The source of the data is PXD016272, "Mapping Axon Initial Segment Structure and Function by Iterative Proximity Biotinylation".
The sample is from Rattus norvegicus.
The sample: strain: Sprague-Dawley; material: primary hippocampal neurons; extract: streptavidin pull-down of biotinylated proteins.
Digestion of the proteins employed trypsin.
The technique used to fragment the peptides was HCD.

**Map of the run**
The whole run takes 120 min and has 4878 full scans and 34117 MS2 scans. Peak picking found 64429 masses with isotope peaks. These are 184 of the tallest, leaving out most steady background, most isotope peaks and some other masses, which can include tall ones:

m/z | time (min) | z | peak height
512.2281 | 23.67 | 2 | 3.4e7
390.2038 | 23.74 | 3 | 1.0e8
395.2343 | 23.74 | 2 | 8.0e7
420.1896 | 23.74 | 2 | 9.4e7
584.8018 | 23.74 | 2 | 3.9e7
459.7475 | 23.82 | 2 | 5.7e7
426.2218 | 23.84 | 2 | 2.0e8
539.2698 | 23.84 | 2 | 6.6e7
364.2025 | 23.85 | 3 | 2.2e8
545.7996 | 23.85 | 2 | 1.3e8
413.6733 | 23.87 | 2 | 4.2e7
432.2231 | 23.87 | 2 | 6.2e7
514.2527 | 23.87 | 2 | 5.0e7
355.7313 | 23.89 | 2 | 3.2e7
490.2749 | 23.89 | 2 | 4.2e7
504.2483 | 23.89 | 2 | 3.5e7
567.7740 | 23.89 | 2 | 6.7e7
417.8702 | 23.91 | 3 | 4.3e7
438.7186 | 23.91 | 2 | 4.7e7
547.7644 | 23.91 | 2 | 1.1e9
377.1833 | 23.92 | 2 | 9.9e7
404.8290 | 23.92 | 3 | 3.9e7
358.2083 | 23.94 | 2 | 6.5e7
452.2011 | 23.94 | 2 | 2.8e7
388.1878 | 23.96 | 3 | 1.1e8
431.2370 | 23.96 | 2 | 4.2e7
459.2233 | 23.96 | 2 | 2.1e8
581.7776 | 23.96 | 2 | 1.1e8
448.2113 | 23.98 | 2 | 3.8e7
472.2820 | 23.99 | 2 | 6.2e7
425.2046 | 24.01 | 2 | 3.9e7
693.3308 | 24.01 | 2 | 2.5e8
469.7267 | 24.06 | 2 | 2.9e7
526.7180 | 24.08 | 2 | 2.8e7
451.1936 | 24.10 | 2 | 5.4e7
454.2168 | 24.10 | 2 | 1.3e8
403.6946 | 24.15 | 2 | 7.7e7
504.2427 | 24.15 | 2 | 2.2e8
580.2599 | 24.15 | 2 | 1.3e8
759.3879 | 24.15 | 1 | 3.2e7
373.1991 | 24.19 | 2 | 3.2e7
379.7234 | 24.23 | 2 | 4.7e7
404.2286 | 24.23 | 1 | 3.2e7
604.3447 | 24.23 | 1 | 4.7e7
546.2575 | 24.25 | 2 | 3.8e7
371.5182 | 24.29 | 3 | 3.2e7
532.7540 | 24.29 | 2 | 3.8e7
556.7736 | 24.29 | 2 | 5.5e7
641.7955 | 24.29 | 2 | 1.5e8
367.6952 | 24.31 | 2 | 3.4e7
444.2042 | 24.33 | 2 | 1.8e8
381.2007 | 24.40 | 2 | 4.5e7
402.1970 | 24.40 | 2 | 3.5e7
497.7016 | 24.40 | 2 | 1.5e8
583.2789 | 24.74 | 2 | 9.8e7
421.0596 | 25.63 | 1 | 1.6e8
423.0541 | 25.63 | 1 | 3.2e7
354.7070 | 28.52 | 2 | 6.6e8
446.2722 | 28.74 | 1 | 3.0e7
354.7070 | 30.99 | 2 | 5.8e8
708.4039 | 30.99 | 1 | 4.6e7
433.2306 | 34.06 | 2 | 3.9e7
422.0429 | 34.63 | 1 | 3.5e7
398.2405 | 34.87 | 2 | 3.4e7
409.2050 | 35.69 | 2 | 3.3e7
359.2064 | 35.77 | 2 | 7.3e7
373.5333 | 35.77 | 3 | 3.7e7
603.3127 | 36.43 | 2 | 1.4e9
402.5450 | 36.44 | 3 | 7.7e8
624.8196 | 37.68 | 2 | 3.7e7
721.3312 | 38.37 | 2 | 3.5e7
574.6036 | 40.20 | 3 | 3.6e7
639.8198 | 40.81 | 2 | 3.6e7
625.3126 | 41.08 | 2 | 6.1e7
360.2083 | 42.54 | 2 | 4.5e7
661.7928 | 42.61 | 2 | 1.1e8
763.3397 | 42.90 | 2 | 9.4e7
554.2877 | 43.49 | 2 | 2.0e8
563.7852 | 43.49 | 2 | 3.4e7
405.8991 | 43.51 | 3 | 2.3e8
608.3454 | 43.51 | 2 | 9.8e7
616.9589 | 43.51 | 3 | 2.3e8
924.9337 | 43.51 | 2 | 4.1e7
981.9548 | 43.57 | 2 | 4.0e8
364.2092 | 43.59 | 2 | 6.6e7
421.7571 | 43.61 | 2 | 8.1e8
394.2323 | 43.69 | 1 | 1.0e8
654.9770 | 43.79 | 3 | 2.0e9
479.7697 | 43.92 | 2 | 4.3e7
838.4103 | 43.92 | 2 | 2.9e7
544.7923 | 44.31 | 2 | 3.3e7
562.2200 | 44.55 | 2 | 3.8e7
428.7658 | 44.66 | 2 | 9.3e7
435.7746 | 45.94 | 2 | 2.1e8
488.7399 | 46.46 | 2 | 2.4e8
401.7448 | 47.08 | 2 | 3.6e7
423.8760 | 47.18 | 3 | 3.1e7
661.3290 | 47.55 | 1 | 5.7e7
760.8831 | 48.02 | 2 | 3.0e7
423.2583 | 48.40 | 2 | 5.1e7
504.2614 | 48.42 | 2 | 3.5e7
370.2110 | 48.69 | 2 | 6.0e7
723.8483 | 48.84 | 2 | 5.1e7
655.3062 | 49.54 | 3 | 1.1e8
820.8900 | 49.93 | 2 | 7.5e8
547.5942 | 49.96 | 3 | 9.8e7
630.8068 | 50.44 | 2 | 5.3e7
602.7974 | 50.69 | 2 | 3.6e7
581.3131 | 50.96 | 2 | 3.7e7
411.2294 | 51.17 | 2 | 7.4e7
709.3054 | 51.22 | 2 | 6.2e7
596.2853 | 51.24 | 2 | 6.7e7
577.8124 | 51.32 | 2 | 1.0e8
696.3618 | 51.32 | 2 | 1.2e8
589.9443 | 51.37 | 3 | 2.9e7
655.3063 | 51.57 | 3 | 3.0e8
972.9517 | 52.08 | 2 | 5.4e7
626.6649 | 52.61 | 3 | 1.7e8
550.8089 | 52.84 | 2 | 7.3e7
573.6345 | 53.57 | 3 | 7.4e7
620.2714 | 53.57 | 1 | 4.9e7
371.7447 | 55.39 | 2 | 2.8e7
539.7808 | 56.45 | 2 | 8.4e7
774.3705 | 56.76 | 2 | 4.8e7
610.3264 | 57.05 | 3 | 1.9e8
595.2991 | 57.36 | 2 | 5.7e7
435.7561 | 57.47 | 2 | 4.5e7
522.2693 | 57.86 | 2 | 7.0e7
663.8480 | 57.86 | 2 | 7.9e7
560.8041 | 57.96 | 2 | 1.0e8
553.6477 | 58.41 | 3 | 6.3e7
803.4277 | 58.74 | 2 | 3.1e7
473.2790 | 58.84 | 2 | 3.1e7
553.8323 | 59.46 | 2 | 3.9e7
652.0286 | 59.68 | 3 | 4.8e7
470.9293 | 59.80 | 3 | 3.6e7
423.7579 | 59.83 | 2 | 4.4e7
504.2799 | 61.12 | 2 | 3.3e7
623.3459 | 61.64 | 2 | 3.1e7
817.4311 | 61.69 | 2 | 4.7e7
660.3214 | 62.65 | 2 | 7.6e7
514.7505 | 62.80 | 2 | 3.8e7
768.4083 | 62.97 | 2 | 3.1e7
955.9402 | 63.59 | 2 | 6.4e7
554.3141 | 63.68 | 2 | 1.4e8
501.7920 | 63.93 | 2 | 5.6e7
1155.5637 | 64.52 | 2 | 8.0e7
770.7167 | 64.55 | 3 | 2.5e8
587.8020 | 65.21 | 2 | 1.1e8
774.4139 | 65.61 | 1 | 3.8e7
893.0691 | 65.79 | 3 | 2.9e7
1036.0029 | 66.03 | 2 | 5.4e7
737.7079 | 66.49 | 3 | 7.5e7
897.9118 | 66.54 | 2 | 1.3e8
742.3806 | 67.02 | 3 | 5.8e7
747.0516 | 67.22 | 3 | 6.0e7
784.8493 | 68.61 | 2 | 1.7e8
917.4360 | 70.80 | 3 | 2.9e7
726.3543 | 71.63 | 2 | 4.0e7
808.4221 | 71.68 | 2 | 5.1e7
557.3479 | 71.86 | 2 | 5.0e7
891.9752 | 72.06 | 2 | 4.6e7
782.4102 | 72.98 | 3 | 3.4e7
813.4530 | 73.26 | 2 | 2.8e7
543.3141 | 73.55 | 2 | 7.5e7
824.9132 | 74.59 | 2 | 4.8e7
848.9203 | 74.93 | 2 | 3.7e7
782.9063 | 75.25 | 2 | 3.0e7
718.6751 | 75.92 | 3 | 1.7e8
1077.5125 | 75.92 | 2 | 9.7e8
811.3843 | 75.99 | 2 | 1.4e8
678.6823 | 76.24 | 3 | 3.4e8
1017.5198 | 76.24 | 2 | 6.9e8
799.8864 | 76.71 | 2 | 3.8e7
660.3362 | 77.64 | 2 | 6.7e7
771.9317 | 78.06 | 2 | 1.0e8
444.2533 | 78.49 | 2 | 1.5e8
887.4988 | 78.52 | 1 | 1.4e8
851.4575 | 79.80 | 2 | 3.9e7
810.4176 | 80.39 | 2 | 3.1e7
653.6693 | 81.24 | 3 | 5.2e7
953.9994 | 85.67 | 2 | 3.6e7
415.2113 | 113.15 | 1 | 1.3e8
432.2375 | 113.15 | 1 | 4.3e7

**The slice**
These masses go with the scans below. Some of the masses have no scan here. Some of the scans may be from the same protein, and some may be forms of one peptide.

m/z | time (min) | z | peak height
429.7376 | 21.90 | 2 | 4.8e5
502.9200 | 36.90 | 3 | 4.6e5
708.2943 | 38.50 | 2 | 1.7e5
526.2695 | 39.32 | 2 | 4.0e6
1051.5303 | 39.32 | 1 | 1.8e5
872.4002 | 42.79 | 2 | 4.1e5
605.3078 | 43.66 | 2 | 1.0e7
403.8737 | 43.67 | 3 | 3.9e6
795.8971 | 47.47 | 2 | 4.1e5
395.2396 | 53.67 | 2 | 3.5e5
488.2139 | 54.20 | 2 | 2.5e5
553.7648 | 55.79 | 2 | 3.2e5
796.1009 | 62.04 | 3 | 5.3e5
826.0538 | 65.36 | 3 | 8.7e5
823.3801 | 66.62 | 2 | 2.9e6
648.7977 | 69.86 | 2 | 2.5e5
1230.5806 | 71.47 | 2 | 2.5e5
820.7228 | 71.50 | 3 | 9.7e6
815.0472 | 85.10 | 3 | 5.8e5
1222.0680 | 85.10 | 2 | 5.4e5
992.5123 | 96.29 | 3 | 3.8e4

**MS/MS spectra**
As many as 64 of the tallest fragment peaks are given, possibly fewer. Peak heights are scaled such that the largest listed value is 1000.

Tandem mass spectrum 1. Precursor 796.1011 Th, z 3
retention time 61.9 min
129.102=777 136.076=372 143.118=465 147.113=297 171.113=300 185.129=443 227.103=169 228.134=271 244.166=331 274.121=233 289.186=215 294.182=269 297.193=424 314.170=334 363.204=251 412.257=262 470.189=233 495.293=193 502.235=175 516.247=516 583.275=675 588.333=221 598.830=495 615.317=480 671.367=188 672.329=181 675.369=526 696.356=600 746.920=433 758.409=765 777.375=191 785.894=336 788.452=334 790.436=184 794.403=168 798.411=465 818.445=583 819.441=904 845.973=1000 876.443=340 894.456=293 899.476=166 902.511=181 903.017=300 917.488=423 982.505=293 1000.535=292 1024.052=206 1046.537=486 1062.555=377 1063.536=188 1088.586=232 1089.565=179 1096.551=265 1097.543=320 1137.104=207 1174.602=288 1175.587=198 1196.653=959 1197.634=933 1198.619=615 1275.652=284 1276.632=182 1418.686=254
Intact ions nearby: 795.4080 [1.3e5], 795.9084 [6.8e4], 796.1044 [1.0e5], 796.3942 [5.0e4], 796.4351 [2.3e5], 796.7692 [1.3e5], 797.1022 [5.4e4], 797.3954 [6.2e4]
Fragment matches: 129.102 (y1-H2O), 147.113 (y1), 244.166 (y2), 297.193 (y3-H2O), 412.257 (y4), 470.189 (internal-PENE), 495.293 (internal-PTPAK), 583.275 (b5), 598.830 (y12 2+), 671.367 (y7), 696.356 (b6), 746.920 (y15 2+), 758.409 (y22 3+), 788.452 (y16-H2O 2+), 790.436 (precursor-NH3 3+), 845.973 (y17 2+), 876.443 (b8-H2O), 894.456 (b8), 899.476 (y9), 902.511 (y18 2+), 903.017 (y18 2+ isotope), 982.505 (y10-H2O), 1000.535 (y10), 1024.052 (y20 2+), 1062.555 (b10), 1088.586 (y21 2+), 1137.104 (y22 2+), 1196.653 (y12)
What it could be:
#1 IPENEIPTPAKPVTDLTSAPAPK, probability 0.99
Probably mixed in: LAETQEEISAEVAAK (2+), giving 185.129 (b2), 289.186 (y3), 314.170 (b3), 588.333 (y6), 675.369 (y7), 917.488 (y9), 1046.537 (y10), 1174.602 (y11)

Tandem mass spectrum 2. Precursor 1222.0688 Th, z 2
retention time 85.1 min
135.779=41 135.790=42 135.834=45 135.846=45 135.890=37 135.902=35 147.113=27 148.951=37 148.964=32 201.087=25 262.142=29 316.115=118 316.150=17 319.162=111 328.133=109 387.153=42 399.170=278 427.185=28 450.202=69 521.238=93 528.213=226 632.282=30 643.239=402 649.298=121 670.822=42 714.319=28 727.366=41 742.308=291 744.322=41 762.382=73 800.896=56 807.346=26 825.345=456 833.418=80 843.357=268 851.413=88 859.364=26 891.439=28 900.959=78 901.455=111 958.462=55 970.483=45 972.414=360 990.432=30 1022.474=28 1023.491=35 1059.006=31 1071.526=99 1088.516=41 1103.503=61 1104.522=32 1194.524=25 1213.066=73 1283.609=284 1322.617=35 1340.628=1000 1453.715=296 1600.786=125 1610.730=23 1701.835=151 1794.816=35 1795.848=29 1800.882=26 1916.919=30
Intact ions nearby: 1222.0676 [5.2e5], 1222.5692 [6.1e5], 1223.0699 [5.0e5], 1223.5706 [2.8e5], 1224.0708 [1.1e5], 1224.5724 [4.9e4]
Fragment matches: 147.113 (y1), 201.087 (internal-AE), 262.142 (y2), 316.115 (internal-AED), 316.150 (internal-DVT), 319.162 (y3), 328.133 (b3), 387.153 (internal-AAED), 399.170 (b4), 450.202 (y4), 521.238 (y5), 528.213 (b5), 643.239 (b6), 649.298 (y6), 670.822 (y13 2+), 727.366 (y14 2+), 742.308 (b7), 762.382 (y7), 800.896 (y15 2+), 825.345 (b8-H2O), 833.418 (y8), 843.357 (b8), 851.413 (y16 2+), 900.959 (y17 2+), 901.455 (y17 2+ isotope), 958.462 (y18 2+), 970.483 (y9), 972.414 (b9-H2O), 990.432 (b9), 1071.526 (y10), 1103.503 (b10), 1213.066 (precursor-H2O 2+), 1283.609 (y12), 1322.617 (y13-H2O), 1340.628 (y13), 1453.715 (y14), 1600.786 (y15), 1610.730 (b15), 1701.835 (y16), 1794.816 (b17), 1800.882 (y17)
What it could be:
#1 C[+39.9949]LAAEDVTFIGPDTHAIQAMGDK, probability 0.70

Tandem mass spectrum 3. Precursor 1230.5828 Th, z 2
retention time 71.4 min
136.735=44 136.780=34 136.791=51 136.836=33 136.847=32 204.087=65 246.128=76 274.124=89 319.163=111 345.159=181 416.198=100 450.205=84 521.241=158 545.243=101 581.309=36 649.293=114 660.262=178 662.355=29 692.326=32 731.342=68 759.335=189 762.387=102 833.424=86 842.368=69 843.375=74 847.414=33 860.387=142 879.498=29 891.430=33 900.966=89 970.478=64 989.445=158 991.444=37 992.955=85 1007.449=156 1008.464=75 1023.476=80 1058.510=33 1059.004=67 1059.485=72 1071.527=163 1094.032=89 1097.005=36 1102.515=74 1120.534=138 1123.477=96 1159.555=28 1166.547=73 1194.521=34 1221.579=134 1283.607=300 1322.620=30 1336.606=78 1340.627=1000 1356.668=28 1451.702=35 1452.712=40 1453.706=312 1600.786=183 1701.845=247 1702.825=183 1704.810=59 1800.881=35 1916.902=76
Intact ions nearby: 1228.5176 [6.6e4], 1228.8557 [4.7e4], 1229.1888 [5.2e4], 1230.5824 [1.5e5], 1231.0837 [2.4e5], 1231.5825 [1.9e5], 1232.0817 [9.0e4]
Fragment matches: 246.128 (a2), 274.124 (b2), 319.163 (y3), 345.159 (b3), 416.198 (b4), 450.205 (y4), 521.241 (y5), 545.243 (b5), 649.293 (y6), 660.262 (b6), 731.342 (a7), 759.335 (b7), 762.387 (y7), 833.424 (y8), 842.368 (b8-H2O), 843.375 (b8-H2O isotope), 860.387 (b8), 900.966 (y17 2+), 970.478 (y9), 989.445 (b9-H2O), 1007.449 (b9), 1058.510 (y20 2+), 1059.004 (y20 2+ isotope), 1071.527 (y10), 1094.032 (y21 2+), 1102.515 (b10-H2O), 1120.534 (b10), 1159.555 (b11-H2O), 1221.579 (precursor-H2O 2+), 1283.607 (y12), 1322.620 (y13-H2O), 1340.627 (y13), 1453.706 (y14), 1600.786 (y15), 1701.845 (y16), 1800.881 (y17)
What it could be:
#1 C[+57.0215]LAAEDVTFIGPDTHAIQAMGDK, probability 0.99

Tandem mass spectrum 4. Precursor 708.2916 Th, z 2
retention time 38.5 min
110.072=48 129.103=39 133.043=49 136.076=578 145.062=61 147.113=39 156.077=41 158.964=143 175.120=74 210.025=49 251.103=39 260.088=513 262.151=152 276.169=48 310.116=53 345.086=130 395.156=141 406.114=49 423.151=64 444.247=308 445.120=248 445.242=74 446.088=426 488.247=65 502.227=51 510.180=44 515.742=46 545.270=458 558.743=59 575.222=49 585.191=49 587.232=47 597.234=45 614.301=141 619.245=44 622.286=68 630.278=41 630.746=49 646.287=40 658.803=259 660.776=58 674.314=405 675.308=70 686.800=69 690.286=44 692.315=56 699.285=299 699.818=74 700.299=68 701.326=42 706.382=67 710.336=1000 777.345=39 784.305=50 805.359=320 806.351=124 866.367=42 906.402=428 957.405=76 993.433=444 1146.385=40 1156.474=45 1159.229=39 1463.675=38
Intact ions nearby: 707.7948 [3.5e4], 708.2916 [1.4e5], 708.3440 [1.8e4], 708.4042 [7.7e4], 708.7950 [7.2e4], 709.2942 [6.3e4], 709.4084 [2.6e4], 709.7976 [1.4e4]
Fragment matches: 136.076 (imm Y), 145.062 (b2), 175.120 (y1), 251.103 (internal-YS), 260.088 (b3), 262.151 (y2), 395.156 (a4), 423.151 (b4), 488.247 (y4), 510.180 (b5), 545.270 (y5), 674.314 (y6), 699.285 (precursor-H2O 2+), 805.359 (y7), 906.402 (y8), 993.433 (y9)
What it could be:
#1 SGDYSTMEGPESR, probability 0.99

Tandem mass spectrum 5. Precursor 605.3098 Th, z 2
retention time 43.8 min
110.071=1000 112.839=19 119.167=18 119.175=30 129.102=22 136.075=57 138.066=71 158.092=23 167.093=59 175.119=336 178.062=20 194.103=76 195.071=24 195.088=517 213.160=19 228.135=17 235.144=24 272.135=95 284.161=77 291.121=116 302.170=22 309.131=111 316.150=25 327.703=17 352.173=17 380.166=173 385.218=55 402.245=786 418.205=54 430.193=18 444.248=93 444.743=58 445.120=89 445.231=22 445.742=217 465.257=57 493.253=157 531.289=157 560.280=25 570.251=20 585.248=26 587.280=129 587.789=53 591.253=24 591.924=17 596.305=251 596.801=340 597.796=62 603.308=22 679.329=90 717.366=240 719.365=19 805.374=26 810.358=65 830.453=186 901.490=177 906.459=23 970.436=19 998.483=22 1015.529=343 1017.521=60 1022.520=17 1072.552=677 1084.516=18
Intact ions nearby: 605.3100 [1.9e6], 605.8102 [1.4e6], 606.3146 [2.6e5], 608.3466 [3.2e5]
Fragment matches: 110.071 (imm H), 158.092 (y1-NH3), 167.093 (a2), 175.119 (y1), 195.088 (b2), 228.135 (internal-LN), 291.121 (b3-H2O), 309.131 (b3), 352.173 (a4), 380.166 (b4), 418.205 (y3), 465.257 (a5), 493.253 (b5), 531.289 (y4), 596.305 (precursor-H2O 2+), 596.801 (precursor-NH3 2+), 679.329 (b6), 717.366 (y5), 830.453 (y6), 901.490 (y7), 906.459 (b8), 1015.529 (y8), 1072.552 (y9)
What it could be:
#1 HGNALWLNER, probability 0.99

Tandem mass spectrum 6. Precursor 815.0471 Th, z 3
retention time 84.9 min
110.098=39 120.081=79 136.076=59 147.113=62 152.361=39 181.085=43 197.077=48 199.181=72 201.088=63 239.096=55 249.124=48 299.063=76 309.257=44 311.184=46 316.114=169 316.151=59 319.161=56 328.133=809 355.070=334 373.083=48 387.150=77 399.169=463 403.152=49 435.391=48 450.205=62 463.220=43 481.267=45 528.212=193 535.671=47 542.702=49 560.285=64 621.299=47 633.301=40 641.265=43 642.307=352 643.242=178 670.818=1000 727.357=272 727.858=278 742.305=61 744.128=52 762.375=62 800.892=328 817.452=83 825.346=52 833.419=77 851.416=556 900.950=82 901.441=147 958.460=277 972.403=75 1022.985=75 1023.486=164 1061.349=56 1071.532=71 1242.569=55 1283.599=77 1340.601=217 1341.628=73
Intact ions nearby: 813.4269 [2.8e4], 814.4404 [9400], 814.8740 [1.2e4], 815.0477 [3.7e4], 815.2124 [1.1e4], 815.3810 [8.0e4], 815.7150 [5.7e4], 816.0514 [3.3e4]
Relative to scan 3, this peptide measures about 17.03 Da lighter. The peaks in common include that scan's y3, y4, y7, y8, y10, y12 and y17 2+. Moved by the same mass: that scan's b3 to 328.133, b4 to 399.169, b5 to 528.212, b6 to 643.242, b7 to 742.305.
Fragment matches: 120.081 (imm F), 147.113 (y1), 201.088 (internal-AE), 249.124 (internal-TF), 316.114 (internal-AED), 316.151 (y6-H2O 2+), 319.161 (y3), 328.133 (b3), 387.150 (internal-AAED), 399.169 (b4), 450.205 (y4), 463.220 (internal-DVTF), 528.212 (b5), 633.301 (y12-H2O 2+), 642.307 (y12 2+), 643.242 (b6), 670.818 (y13 2+), 727.357 (y14 2+), 727.858 (y14 2+ isotope), 742.305 (b7), 762.375 (y7), 800.892 (y15 2+), 825.346 (b8-H2O), 833.419 (y8), 851.416 (y16 2+), 900.950 (y17 2+), 958.460 (y18 2+), 972.403 (b9-H2O), 1022.985 (y19 2+), 1023.486 (y19 2+ isotope), 1071.532 (y10), 1283.599 (y12)
What it could be:
#1 C[+39.9949]LAAEDVTFIGPDTHAIQAMGDK, probability 0.70

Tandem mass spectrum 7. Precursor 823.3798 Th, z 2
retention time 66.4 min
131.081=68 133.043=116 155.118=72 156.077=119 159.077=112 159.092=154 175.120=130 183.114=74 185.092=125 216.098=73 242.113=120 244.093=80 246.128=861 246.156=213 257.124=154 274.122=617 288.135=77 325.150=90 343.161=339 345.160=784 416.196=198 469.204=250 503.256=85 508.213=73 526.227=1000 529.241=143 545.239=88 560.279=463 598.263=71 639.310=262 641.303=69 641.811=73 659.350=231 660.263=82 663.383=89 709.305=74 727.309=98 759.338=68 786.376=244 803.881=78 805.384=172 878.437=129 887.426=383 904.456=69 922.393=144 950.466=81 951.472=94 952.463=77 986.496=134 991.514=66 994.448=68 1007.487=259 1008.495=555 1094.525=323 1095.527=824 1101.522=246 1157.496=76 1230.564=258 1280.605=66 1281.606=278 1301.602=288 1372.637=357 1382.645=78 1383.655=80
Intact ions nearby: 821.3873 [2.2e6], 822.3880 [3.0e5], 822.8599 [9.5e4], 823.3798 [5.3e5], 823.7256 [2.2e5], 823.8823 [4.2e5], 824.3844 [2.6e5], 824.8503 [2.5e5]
Compared with scan 3, this peptide measures about 814.41 Da lighter. The peaks in common include scan 3's b2, b3, b4, b5, b6 and b7. Shifted by that mass: that scan's y9 to 156.077 (y1 here), y10 to 257.124 (y2 here), y12 to 469.204 (y4 here), y13 to 526.227 (y5 here), y14 to 639.310 (y6 here).
Fragment matches: 133.043 (a1), 156.077 (y1), 246.128 (a2), 257.124 (y2), 274.122 (b2), 345.160 (b3), 416.196 (b4), 469.204 (y4), 508.213 (y5-H2O), 526.227 (y5), 545.239 (b5), 639.310 (y6), 660.263 (b6), 759.338 (b7), 786.376 (y7), 887.426 (y8), 986.496 (y9), 1101.522 (y10), 1230.564 (y11), 1301.602 (y12), 1372.637 (y13)
What it could be:
#1 C[+57.0215]LAAEDVTFIGPDTH, probability 0.99

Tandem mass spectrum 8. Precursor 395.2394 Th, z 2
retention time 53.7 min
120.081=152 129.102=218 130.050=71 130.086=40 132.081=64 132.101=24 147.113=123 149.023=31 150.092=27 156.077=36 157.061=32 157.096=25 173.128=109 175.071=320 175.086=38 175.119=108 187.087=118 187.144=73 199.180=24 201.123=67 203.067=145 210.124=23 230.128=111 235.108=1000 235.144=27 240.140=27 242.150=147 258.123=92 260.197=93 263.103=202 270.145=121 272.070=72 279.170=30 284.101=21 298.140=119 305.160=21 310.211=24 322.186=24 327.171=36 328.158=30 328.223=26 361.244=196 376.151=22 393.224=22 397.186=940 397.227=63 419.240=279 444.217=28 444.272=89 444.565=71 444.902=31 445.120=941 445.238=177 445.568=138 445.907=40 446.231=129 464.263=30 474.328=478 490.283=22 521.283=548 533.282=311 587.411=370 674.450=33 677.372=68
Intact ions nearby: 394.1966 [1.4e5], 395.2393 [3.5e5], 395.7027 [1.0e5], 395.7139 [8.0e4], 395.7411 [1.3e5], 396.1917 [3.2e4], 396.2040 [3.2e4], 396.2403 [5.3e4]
Fragment matches: 129.102 (y1-H2O), 130.086 (y1-NH3), 147.113 (y1), 175.071 (a2), 203.067 (b2), 260.197 (y2), 298.140 (b3-H2O), 310.211 (internal-LLT-H2O), 328.223 (internal-LLT), 361.244 (y3), 474.328 (y4), 587.411 (y5), 674.450 (y6)
What it could be:
#1 DSLLTLK, probability 0.99

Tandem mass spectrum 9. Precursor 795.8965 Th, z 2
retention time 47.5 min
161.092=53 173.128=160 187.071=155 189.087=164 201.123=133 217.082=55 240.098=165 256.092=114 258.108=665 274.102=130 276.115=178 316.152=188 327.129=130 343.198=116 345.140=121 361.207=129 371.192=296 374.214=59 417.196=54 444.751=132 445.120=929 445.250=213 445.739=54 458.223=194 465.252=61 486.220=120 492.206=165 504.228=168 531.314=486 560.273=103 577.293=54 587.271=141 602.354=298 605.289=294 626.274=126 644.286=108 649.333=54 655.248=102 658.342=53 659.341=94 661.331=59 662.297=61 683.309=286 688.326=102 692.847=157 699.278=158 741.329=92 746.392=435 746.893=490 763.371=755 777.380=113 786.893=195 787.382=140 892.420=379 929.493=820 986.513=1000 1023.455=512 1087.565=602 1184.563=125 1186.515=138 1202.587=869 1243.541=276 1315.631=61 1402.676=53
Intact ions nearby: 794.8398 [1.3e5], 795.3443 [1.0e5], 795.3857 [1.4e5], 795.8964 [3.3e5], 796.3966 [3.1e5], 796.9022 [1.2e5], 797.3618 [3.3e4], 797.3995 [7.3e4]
Fragment matches: 161.092 (a2), 173.128 (internal-SI-CO), 189.087 (b2), 201.123 (internal-SI), 217.082 (internal-DT), 256.092 (internal-DTG-H2O), 258.108 (b3-H2O), 274.102 (internal-DTG), 276.115 (b3), 316.152 (internal-SID), 371.192 (b4-H2O), 417.196 (internal-TSID), 465.252 (y9 2+), 486.220 (b5-H2O), 504.228 (b5), 531.314 (y5), 587.271 (b6-H2O), 602.354 (y6), 605.289 (b6), 644.286 (b7-H2O), 649.333 (y13-H2O 2+), 658.342 (y13 2+), 662.297 (b7), 692.847 (y14-H2O 2+), 741.329 (b8-H2O), 786.893 (precursor-H2O 2+), 787.382 (precursor-NH3 2+), 929.493 (y9), 986.513 (y10), 1087.565 (y11), 1184.563 (y12-H2O), 1202.587 (y12)
What it could be:
#1 STSIDTGPTEAPSSLK, probability 0.99

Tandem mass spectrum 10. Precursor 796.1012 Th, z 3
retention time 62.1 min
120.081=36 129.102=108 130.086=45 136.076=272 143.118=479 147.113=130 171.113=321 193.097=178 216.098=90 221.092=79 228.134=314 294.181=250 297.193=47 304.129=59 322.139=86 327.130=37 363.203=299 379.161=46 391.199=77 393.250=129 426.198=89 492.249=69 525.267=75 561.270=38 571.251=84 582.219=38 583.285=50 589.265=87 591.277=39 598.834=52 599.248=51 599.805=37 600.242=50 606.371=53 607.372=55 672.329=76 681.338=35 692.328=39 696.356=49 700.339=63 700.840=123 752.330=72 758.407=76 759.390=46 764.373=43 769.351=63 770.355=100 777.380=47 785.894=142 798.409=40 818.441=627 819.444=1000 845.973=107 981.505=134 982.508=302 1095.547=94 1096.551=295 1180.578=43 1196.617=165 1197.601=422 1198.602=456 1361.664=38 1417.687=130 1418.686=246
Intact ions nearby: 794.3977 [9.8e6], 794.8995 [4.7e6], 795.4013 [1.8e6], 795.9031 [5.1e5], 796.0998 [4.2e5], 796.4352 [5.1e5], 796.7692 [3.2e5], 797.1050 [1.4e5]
Same precursor as scan 1 and at about the same time. The peaks in common include that scan's b6, y1, y12 2+, y17 2+ and y22 3+.
Fragment matches: 129.102 (y1-H2O), 130.086 (y1-NH3), 147.113 (y1), 297.193 (y3-H2O), 492.249 (y10-NH3 2+), 598.834 (y12 2+), 696.356 (b6), 758.407 (y22 3+), 845.973 (y17 2+), 982.508 (y10-H2O)
What it could be:
#1 IPENEIPTPAKPVTDLTSAPAPK, probability 0.60

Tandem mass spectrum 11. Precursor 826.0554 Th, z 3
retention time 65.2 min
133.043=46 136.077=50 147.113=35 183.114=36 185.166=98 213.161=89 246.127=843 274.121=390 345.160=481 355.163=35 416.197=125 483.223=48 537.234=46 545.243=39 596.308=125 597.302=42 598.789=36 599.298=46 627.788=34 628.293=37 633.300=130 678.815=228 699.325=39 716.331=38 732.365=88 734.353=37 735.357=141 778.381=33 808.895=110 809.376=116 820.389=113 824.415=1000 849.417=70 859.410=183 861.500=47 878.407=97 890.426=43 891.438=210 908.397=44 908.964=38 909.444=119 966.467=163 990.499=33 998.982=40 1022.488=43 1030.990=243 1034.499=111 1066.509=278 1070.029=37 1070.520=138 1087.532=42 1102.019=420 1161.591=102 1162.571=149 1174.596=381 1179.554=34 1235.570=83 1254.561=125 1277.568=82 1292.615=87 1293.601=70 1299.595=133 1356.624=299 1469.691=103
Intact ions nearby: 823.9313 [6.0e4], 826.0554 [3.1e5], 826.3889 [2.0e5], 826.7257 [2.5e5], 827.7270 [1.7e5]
Against scan 3, this peptide measures about 15.99 Da heavier. Recurring here: that scan's b2, b3, b4 and b5. Moved by the same mass: that scan's y5 to 537.234, y7 to 778.381, y8 to 849.417, y10 to 1087.532, y12 to 1299.595.
Fragment matches: 133.043 (a1), 147.113 (y1), 246.127 (a2), 274.121 (b2), 345.160 (b3), 416.197 (b4), 537.234 (y5), 545.243 (b5), 678.815 (y13 2+), 735.357 (y14 2+), 778.381 (y7), 808.895 (y15 2+), 820.389 (precursor-NH3 3+), 849.417 (y8), 859.410 (y16 2+), 908.964 (y17 2+), 966.467 (y18 2+), 998.982 (y19-CH4SO 2+), 1022.488 (y19-NH3 2+), 1030.990 (y19 2+), 1034.499 (y20-CH4SO 2+), 1066.509 (y20 2+), 1070.029 (y21-CH4SO 2+), 1087.532 (y10), 1102.019 (y21 2+), 1299.595 (y12), 1356.624 (y13), 1469.691 (y14)
What it could be:
#1 C[+57.0215]LAAEDVTFIGPDTHAIQAM[+15.9949]GDK, probability 0.99

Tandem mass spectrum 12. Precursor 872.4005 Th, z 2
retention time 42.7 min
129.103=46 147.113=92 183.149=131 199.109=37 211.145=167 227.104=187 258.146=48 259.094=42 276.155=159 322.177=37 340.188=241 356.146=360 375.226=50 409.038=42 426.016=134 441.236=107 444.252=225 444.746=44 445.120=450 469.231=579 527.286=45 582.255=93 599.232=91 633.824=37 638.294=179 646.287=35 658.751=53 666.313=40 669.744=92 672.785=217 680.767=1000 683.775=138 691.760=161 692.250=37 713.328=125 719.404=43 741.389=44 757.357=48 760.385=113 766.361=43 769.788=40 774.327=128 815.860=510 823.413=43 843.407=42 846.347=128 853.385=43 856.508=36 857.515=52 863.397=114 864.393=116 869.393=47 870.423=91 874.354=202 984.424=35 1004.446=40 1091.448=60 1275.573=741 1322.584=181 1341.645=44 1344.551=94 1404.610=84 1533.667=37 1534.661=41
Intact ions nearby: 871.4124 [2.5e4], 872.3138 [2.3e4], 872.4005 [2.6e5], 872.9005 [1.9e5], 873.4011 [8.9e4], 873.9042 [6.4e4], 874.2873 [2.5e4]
Fragment matches: 129.103 (y1-H2O), 147.113 (y1), 183.149 (a2), 211.145 (b2), 258.146 (y2-H2O), 276.155 (y2), 322.177 (b3-H2O), 340.188 (b3), 356.146 (internal-PEE), 375.226 (y3), 441.236 (a4), 469.231 (b4), 638.294 (y11 2+), 760.385 (y6), 815.860 (y14 2+), 863.397 (precursor-H2O 2+), 869.393 (b8), 984.424 (b9), 1004.446 (y8), 1275.573 (y11), 1404.610 (y12), 1533.667 (y13), 1534.661 (y13 isotope)
What it could be:
#1 LPEEPSSEDEQQVEK, probability 0.99

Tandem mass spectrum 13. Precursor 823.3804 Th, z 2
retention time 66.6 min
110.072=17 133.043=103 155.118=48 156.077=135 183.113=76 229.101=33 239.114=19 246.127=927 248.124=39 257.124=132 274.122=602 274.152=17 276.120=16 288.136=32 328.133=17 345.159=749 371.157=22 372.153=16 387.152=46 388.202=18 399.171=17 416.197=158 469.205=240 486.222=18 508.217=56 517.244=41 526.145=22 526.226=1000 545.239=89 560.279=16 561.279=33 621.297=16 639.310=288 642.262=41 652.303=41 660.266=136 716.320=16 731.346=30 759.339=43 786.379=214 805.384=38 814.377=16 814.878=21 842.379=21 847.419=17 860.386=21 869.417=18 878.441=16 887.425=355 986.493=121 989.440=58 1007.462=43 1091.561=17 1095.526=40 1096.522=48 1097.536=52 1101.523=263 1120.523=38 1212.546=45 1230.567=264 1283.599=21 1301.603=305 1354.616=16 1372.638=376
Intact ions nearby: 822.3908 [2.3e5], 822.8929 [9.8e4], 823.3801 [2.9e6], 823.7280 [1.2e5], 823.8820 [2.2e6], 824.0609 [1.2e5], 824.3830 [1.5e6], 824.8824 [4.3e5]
The same precursor as scan 7 and at about the same time. Shared peaks include that scan's y6, y7, y8, y9, y10, y11, y12 and y13.
Fragment matches: 110.072 (imm H), 133.043 (a1), 156.077 (y1), 239.114 (y2-H2O), 246.127 (a2), 257.124 (y2), 274.122 (b2), 345.159 (b3), 371.157 (internal-GPDT), 372.153 (y3), 387.152 (internal-AAED), 388.202 (a4), 416.197 (b4), 469.205 (y4), 508.217 (y5-H2O), 517.244 (a5), 526.226 (y5), 545.239 (b5), 621.297 (y6-H2O), 639.310 (y6), 642.262 (b6-H2O), 660.266 (b6), 759.339 (b7), 786.379 (y7), 814.377 (precursor-H2O 2+), 814.878 (precursor-H2O 2+ isotope), 842.379 (b8-H2O), 860.386 (b8), 869.417 (y8-H2O), 887.425 (y8), 986.493 (y9), 989.440 (b9-H2O), 1101.523 (y10), 1212.546 (y11-H2O), 1230.567 (y11), 1283.599 (y12-H2O), 1301.603 (y12), 1372.638 (y13)
What it could be:
#1 C[+57.0215]LAAEDVTFIGPDTH, probability 0.99

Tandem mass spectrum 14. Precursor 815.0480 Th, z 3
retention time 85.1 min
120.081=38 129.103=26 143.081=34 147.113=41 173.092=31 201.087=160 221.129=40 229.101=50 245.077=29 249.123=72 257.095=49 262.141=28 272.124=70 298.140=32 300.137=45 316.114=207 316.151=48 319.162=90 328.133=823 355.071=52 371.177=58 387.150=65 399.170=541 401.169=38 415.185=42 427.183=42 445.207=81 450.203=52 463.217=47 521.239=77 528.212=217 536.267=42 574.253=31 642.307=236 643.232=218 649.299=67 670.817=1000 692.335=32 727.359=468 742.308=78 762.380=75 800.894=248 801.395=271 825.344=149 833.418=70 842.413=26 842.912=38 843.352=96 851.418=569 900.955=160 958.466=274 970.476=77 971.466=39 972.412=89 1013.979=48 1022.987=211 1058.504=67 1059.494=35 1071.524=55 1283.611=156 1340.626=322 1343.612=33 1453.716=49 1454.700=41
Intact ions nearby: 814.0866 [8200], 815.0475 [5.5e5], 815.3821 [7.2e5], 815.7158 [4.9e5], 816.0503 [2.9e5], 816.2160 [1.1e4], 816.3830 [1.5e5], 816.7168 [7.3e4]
Against scan 3, the neutral mass is about 17.03 Da lighter. Shared peaks include that scan's y8, y9, y10, y12, y13, y14, y17 2+ and y20 2+. Shifted by that mass: scan 3's b2 to 257.095, b3 to 328.133, b4 to 399.170, b5 to 528.212, b7 to 742.308.
Fragment matches: 120.081 (imm F), 129.103 (y1-H2O), 143.081 (internal-AA), 147.113 (y1), 173.092 (internal-AE-CO), 201.087 (internal-AE), 221.129 (internal-TF-CO), 229.101 (a2), 245.077 (internal-ED), 249.123 (internal-TF), 257.095 (b2), 262.141 (y2), 272.124 (internal-AAE), 300.137 (a3), 316.114 (internal-AED), 316.151 (y6-H2O 2+), 319.162 (y3), 328.133 (b3), 371.177 (a4), 387.150 (internal-AAED), 399.170 (b4), 415.185 (internal-AEDV), 450.203 (y4), 463.217 (internal-DVTF), 521.239 (y5), 528.212 (b5), 536.267 (y10 2+), 642.307 (y12 2+), 649.299 (y6), 670.817 (y13 2+), 727.359 (y14 2+), 742.308 (b7), 762.380 (y7), 800.894 (y15 2+), 801.395 (y15 2+ isotope), 825.344 (b8-H2O), 833.418 (y8), 842.413 (y16-H2O 2+), 842.912 (y16-H2O 2+ isotope), 843.352 (b8), 851.418 (y16 2+), 900.955 (y17 2+), 958.466 (y18 2+), 970.476 (y9), 972.412 (b9-H2O), 1013.979 (y19-H2O 2+), 1022.987 (y19 2+), 1058.504 (y20 2+), 1071.524 (y10), 1283.611 (y12), 1340.626 (y13), 1453.716 (y14)
What it could be:
#1 C[+39.9949]LAAEDVTFIGPDTHAIQAMGDK, probability 0.75

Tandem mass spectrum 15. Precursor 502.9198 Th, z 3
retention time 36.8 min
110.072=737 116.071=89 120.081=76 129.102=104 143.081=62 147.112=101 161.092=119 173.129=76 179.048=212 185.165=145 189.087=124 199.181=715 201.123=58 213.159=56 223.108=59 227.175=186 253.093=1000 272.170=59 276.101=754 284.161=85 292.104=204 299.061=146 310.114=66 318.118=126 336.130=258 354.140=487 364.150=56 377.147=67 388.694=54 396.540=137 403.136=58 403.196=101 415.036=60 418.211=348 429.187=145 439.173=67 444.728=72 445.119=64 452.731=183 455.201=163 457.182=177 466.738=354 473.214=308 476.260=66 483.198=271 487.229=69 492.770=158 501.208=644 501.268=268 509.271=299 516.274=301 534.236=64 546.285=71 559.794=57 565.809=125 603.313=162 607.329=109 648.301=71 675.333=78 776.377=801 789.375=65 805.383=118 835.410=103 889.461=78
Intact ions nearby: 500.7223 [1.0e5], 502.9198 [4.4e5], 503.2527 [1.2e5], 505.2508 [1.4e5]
Fragment matches: 110.072 (imm H), 179.048 (y1), 276.101 (y2), 377.147 (y3), 418.211 (b7 2+), 466.738 (b8 2+), 516.274 (b9 2+), 565.809 (b10 2+), 607.329 (b11-H2O 2+), 835.410 (b7)
What it could be:
#1 RELHGQNPVVTPC[+57.0215], probability 0.99

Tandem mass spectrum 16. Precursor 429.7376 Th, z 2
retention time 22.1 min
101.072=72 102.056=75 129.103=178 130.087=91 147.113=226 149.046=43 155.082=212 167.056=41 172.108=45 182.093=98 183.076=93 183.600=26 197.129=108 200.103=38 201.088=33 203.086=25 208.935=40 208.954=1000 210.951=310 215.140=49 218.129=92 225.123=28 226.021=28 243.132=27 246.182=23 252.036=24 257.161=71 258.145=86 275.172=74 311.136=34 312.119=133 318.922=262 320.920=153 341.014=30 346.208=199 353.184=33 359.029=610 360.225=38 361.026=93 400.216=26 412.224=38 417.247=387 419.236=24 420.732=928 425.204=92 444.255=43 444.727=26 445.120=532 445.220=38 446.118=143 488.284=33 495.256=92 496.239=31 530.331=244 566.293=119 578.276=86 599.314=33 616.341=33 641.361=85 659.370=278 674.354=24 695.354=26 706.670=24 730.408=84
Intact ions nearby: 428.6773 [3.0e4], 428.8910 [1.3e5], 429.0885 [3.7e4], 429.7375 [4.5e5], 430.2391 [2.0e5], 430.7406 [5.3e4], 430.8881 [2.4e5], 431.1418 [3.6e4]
Fragment matches: 101.072 (a1), 102.056 (imm E), 129.103 (y1-H2O), 130.087 (y1-NH3), 147.113 (y1), 172.108 (a2), 182.093 (b2-H2O), 183.076 (b2-NH3), 200.103 (b2), 201.088 (internal-AE), 215.140 (internal-EL-CO), 225.123 (internal-EL-H2O), 243.132 (internal-EL), 257.161 (y2-H2O), 258.145 (y2-NH3), 275.172 (y2), 311.136 (b3-H2O), 312.119 (b3-NH3), 346.208 (y3), 400.216 (y4-NH3), 417.247 (y4), 420.732 (precursor-H2O 2+), 425.204 (b4-NH3), 495.256 (b5-H2O), 496.239 (b5-NH3), 530.331 (y5), 566.293 (b6-H2O), 641.361 (y6-H2O), 659.370 (y6), 730.408 (y7)
What it could be:
#1 QAELAAQK, probability 0.99

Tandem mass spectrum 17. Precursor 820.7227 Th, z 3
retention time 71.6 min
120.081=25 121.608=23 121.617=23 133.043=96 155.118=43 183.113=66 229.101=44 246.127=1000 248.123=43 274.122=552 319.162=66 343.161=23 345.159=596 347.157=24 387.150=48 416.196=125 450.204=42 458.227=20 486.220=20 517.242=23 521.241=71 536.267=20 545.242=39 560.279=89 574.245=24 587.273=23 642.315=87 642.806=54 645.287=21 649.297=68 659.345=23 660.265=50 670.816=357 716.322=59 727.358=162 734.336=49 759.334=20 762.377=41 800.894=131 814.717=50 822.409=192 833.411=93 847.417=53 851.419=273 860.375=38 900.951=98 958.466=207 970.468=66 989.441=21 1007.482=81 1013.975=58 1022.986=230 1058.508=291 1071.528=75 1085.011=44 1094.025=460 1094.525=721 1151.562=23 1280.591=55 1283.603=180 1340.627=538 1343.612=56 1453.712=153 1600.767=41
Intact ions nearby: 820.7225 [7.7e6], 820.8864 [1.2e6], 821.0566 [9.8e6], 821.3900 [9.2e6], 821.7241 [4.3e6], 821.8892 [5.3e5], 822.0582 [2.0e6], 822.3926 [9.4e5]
Same neutral mass as scan 3, at another charge and at about the same time. Recurring here: scan 3's y10, y12, y13, y14, y15, y17 2+, y20 2+ and y21 2+.
Fragment matches: 120.081 (imm F), 133.043 (a1), 246.127 (a2), 274.122 (b2), 319.162 (y3), 345.159 (b3), 387.150 (internal-AAED), 416.196 (b4), 450.204 (y4), 517.242 (a5), 521.241 (y5), 536.267 (y10 2+), 545.242 (b5), 649.297 (y6), 660.265 (b6), 670.816 (y13 2+), 727.358 (y14 2+), 759.334 (b7), 762.377 (y7), 800.894 (y15 2+), 814.717 (precursor-H2O 3+), 833.411 (y8), 851.419 (y16 2+), 860.375 (b8), 900.951 (y17 2+), 958.466 (y18 2+), 970.468 (y9), 989.441 (b9-H2O), 1013.975 (y19-H2O 2+), 1022.986 (y19 2+), 1058.508 (y20 2+), 1071.528 (y10), 1085.011 (y21-H2O 2+), 1094.025 (y21 2+), 1094.525 (y21 2+ isotope), 1283.603 (y12), 1340.627 (y13), 1453.712 (y14), 1600.767 (y15)
What it could be:
#1 C[+57.0215]LAAEDVTFIGPDTHAIQAMGDK, probability 0.99

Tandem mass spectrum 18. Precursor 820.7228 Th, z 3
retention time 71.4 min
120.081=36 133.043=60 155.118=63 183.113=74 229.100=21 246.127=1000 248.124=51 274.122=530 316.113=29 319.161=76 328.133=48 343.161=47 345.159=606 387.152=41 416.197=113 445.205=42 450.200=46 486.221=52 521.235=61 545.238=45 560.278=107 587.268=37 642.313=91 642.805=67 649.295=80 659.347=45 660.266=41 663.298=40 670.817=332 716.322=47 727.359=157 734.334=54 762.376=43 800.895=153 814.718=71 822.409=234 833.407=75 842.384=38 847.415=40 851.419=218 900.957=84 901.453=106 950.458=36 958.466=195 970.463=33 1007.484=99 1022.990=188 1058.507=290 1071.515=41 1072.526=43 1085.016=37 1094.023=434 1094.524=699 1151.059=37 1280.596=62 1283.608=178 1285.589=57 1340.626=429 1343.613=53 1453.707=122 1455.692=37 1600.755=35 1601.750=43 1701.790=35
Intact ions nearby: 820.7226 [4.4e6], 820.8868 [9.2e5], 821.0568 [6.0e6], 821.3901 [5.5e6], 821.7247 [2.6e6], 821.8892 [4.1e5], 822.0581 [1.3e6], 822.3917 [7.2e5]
The same precursor as scan 17 and at about the same time. The peaks in common include that scan's y14 2+, y15 2+, y16 2+, y17 2+, y18 2+, y19 2+, y20 2+ and y21 2+.
Fragment matches: 120.081 (imm F), 133.043 (a1), 246.127 (a2), 274.122 (b2), 316.113 (internal-AED), 319.161 (y3), 345.159 (b3), 387.152 (internal-AAED), 416.197 (b4), 450.200 (y4), 521.235 (y5), 545.238 (b5), 642.313 (y12 2+), 649.295 (y6), 660.266 (b6), 670.817 (y13 2+), 727.359 (y14 2+), 762.376 (y7), 800.895 (y15 2+), 814.718 (precursor-H2O 3+), 833.407 (y8), 842.384 (b8-H2O), 851.419 (y16 2+), 900.957 (y17 2+), 901.453 (y17 2+ isotope), 958.466 (y18 2+), 1022.990 (y19 2+), 1058.507 (y20 2+), 1071.515 (y10), 1072.526 (y10 isotope), 1085.016 (y21-H2O 2+), 1094.023 (y21 2+), 1094.524 (y21 2+ isotope), 1283.608 (y12), 1340.626 (y13), 1453.707 (y14)
What it could be:
#1 C[+57.0215]LAAEDVTFIGPDTHAIQAMGDK, probability 0.99

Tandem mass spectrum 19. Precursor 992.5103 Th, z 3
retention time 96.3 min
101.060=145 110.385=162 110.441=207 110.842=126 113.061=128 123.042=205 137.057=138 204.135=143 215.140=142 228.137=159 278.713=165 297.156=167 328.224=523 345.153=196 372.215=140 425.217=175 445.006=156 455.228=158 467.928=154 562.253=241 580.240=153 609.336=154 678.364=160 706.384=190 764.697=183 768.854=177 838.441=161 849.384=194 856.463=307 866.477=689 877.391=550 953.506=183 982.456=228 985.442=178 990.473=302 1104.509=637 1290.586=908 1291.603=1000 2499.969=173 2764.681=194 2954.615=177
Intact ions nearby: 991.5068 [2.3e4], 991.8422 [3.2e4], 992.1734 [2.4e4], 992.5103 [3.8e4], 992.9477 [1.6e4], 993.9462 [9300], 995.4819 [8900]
Fragment matches: 204.135 (y2), 215.140 (b2), 297.156 (internal-PQA), 328.224 (b3), 425.217 (internal-PQAQ), 562.253 (y5), 609.336 (internal-PQAQLA), 856.463 (b8-H2O), 877.391 (y8), 953.506 (b9-H2O), 990.473 (y9), 1104.509 (y10), 1290.586 (y11)
What it could be:
#1 TILMQSSLPQAQLASIWNLSDIDQDGK as its M+3 isotope, probability 0.90

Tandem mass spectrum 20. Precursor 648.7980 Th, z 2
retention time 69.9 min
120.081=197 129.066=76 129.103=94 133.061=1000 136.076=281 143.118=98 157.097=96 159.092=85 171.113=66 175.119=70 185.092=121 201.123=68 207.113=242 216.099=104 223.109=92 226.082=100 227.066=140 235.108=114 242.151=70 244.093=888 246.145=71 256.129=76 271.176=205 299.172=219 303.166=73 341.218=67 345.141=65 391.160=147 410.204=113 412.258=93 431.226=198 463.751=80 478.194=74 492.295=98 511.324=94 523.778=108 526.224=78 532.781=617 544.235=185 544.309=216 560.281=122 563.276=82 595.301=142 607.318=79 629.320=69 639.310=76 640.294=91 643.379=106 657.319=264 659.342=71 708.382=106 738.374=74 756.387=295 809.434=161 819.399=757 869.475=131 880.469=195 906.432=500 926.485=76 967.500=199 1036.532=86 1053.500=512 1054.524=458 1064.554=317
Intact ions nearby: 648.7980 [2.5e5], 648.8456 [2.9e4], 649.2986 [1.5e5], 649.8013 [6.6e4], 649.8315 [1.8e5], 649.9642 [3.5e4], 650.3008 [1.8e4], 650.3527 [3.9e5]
Fragment matches: 120.081 (imm F), 175.119 (y1), 216.099 (a2), 226.082 (b2-H2O), 227.066 (b2-NH3), 244.093 (b2), 391.160 (b3), 410.204 (y7 2+), 478.194 (b4), 492.295 (y4), 607.318 (y5), 819.399 (y7), 906.432 (y8), 1053.500 (y9)
What it could be:
#1 DQFSPDDFLGR, probability 0.99

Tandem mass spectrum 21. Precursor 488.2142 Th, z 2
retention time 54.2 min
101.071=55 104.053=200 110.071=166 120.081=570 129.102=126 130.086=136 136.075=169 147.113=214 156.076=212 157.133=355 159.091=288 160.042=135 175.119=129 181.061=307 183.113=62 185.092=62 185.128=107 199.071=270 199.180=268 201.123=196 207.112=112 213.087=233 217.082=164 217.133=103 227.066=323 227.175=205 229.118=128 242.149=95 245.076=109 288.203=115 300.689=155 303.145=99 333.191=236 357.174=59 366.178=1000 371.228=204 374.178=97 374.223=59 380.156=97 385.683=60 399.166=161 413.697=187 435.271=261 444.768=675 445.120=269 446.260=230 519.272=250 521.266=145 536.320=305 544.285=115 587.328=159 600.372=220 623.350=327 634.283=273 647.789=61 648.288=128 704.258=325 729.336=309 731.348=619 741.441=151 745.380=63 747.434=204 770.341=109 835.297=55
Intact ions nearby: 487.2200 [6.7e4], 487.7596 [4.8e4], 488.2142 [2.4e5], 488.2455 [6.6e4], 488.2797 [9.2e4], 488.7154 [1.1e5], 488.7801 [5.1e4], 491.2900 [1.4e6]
Fragment matches: 129.102 (y1-H2O), 130.086 (y1-NH3), 147.113 (y1), 159.091 (imm W), 217.082 (a2), 227.066 (b2-H2O), 245.076 (b2), 333.191 (y2), 357.174 (y5-H2O 2+), 366.178 (y5 2+), 399.166 (internal-PDW), 519.272 (y3), 731.348 (y5)
What it could be:
#1 EDPDWWK, probability 0.90

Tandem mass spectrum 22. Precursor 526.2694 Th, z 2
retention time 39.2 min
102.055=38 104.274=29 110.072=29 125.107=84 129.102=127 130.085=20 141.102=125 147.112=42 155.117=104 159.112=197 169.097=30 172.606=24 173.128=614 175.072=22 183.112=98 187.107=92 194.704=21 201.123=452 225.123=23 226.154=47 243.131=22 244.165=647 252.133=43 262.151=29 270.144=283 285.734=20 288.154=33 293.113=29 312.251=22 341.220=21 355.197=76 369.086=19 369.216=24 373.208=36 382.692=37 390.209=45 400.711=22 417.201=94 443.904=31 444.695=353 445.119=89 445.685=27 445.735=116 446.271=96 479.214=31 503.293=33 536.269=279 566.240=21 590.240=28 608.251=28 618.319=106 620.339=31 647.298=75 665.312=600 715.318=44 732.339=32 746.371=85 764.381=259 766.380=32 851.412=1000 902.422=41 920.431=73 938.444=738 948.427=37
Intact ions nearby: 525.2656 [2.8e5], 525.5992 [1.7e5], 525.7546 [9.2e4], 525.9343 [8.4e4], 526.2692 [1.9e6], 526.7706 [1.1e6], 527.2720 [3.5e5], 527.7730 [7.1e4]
Fragment matches: 102.055 (imm E), 129.102 (y1-H2O), 130.085 (y1-NH3), 147.112 (y1), 159.112 (internal-SV-CO), 169.097 (internal-SV-H2O), 173.128 (a2), 175.072 (internal-SS), 183.112 (b2-H2O), 187.107 (internal-SV), 201.123 (b2), 226.154 (y2-H2O), 244.165 (y2), 270.144 (b3-H2O), 288.154 (b3), 293.113 (internal-EY), 355.197 (y3-H2O), 369.216 (b4-H2O), 373.208 (y3), 382.692 (y6 2+), 417.201 (y7-H2O 2+), 479.214 (internal-SVEY), 536.269 (y4), 647.298 (y5-H2O), 665.312 (y5), 746.371 (y6-H2O), 764.381 (y6), 851.412 (y7), 920.431 (y8-H2O), 938.444 (y8)
What it could be:
#1 LSSVEYEPK, probability 0.99

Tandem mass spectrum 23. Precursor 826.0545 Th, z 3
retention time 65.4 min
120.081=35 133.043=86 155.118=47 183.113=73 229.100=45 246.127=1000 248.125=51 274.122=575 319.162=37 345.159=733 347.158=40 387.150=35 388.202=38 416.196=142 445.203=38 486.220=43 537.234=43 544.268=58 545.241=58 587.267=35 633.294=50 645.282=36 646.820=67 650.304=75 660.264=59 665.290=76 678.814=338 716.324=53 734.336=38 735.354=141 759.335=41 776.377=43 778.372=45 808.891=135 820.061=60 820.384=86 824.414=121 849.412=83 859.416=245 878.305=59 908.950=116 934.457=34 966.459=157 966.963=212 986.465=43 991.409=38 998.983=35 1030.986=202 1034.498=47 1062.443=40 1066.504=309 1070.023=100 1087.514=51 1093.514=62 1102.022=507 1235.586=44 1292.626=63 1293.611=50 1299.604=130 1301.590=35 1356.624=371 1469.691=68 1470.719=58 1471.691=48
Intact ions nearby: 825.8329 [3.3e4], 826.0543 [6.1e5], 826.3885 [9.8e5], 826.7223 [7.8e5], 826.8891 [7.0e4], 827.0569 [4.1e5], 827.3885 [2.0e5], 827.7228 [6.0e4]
The same precursor as scan 11 and at about the same time. The peaks in common include that scan's y14 2+, y15 2+, y16 2+, y17 2+, y18 2+, y19 2+, y20 2+ and y21 2+.
Fragment matches: 120.081 (imm F), 133.043 (a1), 246.127 (a2), 274.122 (b2), 319.162 (y3), 345.159 (b3), 387.150 (internal-AAED), 388.202 (a4), 416.196 (b4), 537.234 (y5), 544.268 (y10 2+), 545.241 (b5), 646.820 (y13-CH4SO 2+), 650.304 (y12 2+), 660.264 (b6), 665.290 (y6), 678.814 (y13 2+), 735.354 (y14 2+), 759.335 (b7), 778.372 (y7), 808.891 (y15 2+), 820.384 (precursor-NH3 3+), 849.412 (y8), 859.416 (y16 2+), 908.950 (y17 2+), 934.457 (y18-CH4SO 2+), 966.459 (y18 2+), 966.963 (y18 2+ isotope), 986.465 (y9), 998.983 (y19-CH4SO 2+), 1030.986 (y19 2+), 1034.498 (y20-CH4SO 2+), 1066.504 (y20 2+), 1070.023 (y21-CH4SO 2+), 1087.514 (y10), 1093.514 (y21-NH3 2+), 1102.022 (y21 2+), 1292.626 (y13-CH4SO), 1299.604 (y12), 1356.624 (y13), 1469.691 (y14)
What it could be:
#1 C[+57.0215]LAAEDVTFIGPDTHAIQAM[+15.9949]GDK, probability 0.99

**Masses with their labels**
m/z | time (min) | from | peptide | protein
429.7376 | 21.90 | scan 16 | QAELAAQK | Arglu1
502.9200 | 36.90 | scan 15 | RELHGQNPVVTPC[+57.0215] | Cpsf6
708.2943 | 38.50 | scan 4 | SGDYSTMEGPESR | Arhgap39
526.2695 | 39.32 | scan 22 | LSSVEYEPK | Pcca
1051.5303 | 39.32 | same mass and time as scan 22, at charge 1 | LSSVEYEPK | Pcca
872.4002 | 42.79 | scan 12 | LPEEPSSEDEQQVEK | Itsn1
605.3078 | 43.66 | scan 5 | HGNALWLNER | Pcca
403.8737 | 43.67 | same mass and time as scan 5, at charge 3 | HGNALWLNER | Pcca
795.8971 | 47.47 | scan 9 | STSIDTGPTEAPSSLK | Itsn1
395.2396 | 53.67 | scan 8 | DSLLTLK | Itsn1
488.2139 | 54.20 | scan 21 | EDPDWWK | Itsn1
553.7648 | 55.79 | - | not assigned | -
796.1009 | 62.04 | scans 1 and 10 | IPENEIPTPAKPVTDLTSAPAPK | Itsn1
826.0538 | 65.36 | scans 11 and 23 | C[+57.0215]LAAEDVTFIGPDTHAIQAM[+15.9949]GDK | Pcca
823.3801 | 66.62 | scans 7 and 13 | C[+57.0215]LAAEDVTFIGPDTH | Pcca
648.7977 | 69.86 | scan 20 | DQFSPDDFLGR | Itsn1
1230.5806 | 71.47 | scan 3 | C[+57.0215]LAAEDVTFIGPDTHAIQAMGDK | Pcca
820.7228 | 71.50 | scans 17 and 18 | C[+57.0215]LAAEDVTFIGPDTHAIQAMGDK | Pcca
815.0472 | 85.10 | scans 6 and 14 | C[+39.9949]LAAEDVTFIGPDTHAIQAMGDK (uncertain) | Pcca, if the peptide is right
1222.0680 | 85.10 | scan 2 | C[+39.9949]LAAEDVTFIGPDTHAIQAMGDK (uncertain) | Pcca, if the peptide is right
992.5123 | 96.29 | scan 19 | TILMQSSLPQAQLASIWNLSDIDQDGK as its M+3 isotope | Itsn1

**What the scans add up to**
- Scans 1, 8, 9, 12, 19, 20 and 21: 7 peptides of Intersectin-1 (Itsn1, Q9WVE9). These scans cover residues 247-273, 329-343, 562-568, 796-818, 968-983, 1180-1186 and 1659-1669 of its 1713 residues. Scan 10 may belong here too.
- Scans 3, 5, 7, 11, 13, 17, 18, 22 and 23: 4 peptides of Propionyl-CoA carboxylase alpha chain, mitochondrial (Pcca, P14882). These scans cover residues 60-68, 164-186 and 288-297 of its 737 residues. Scans 2, 6 and 14 may belong here too.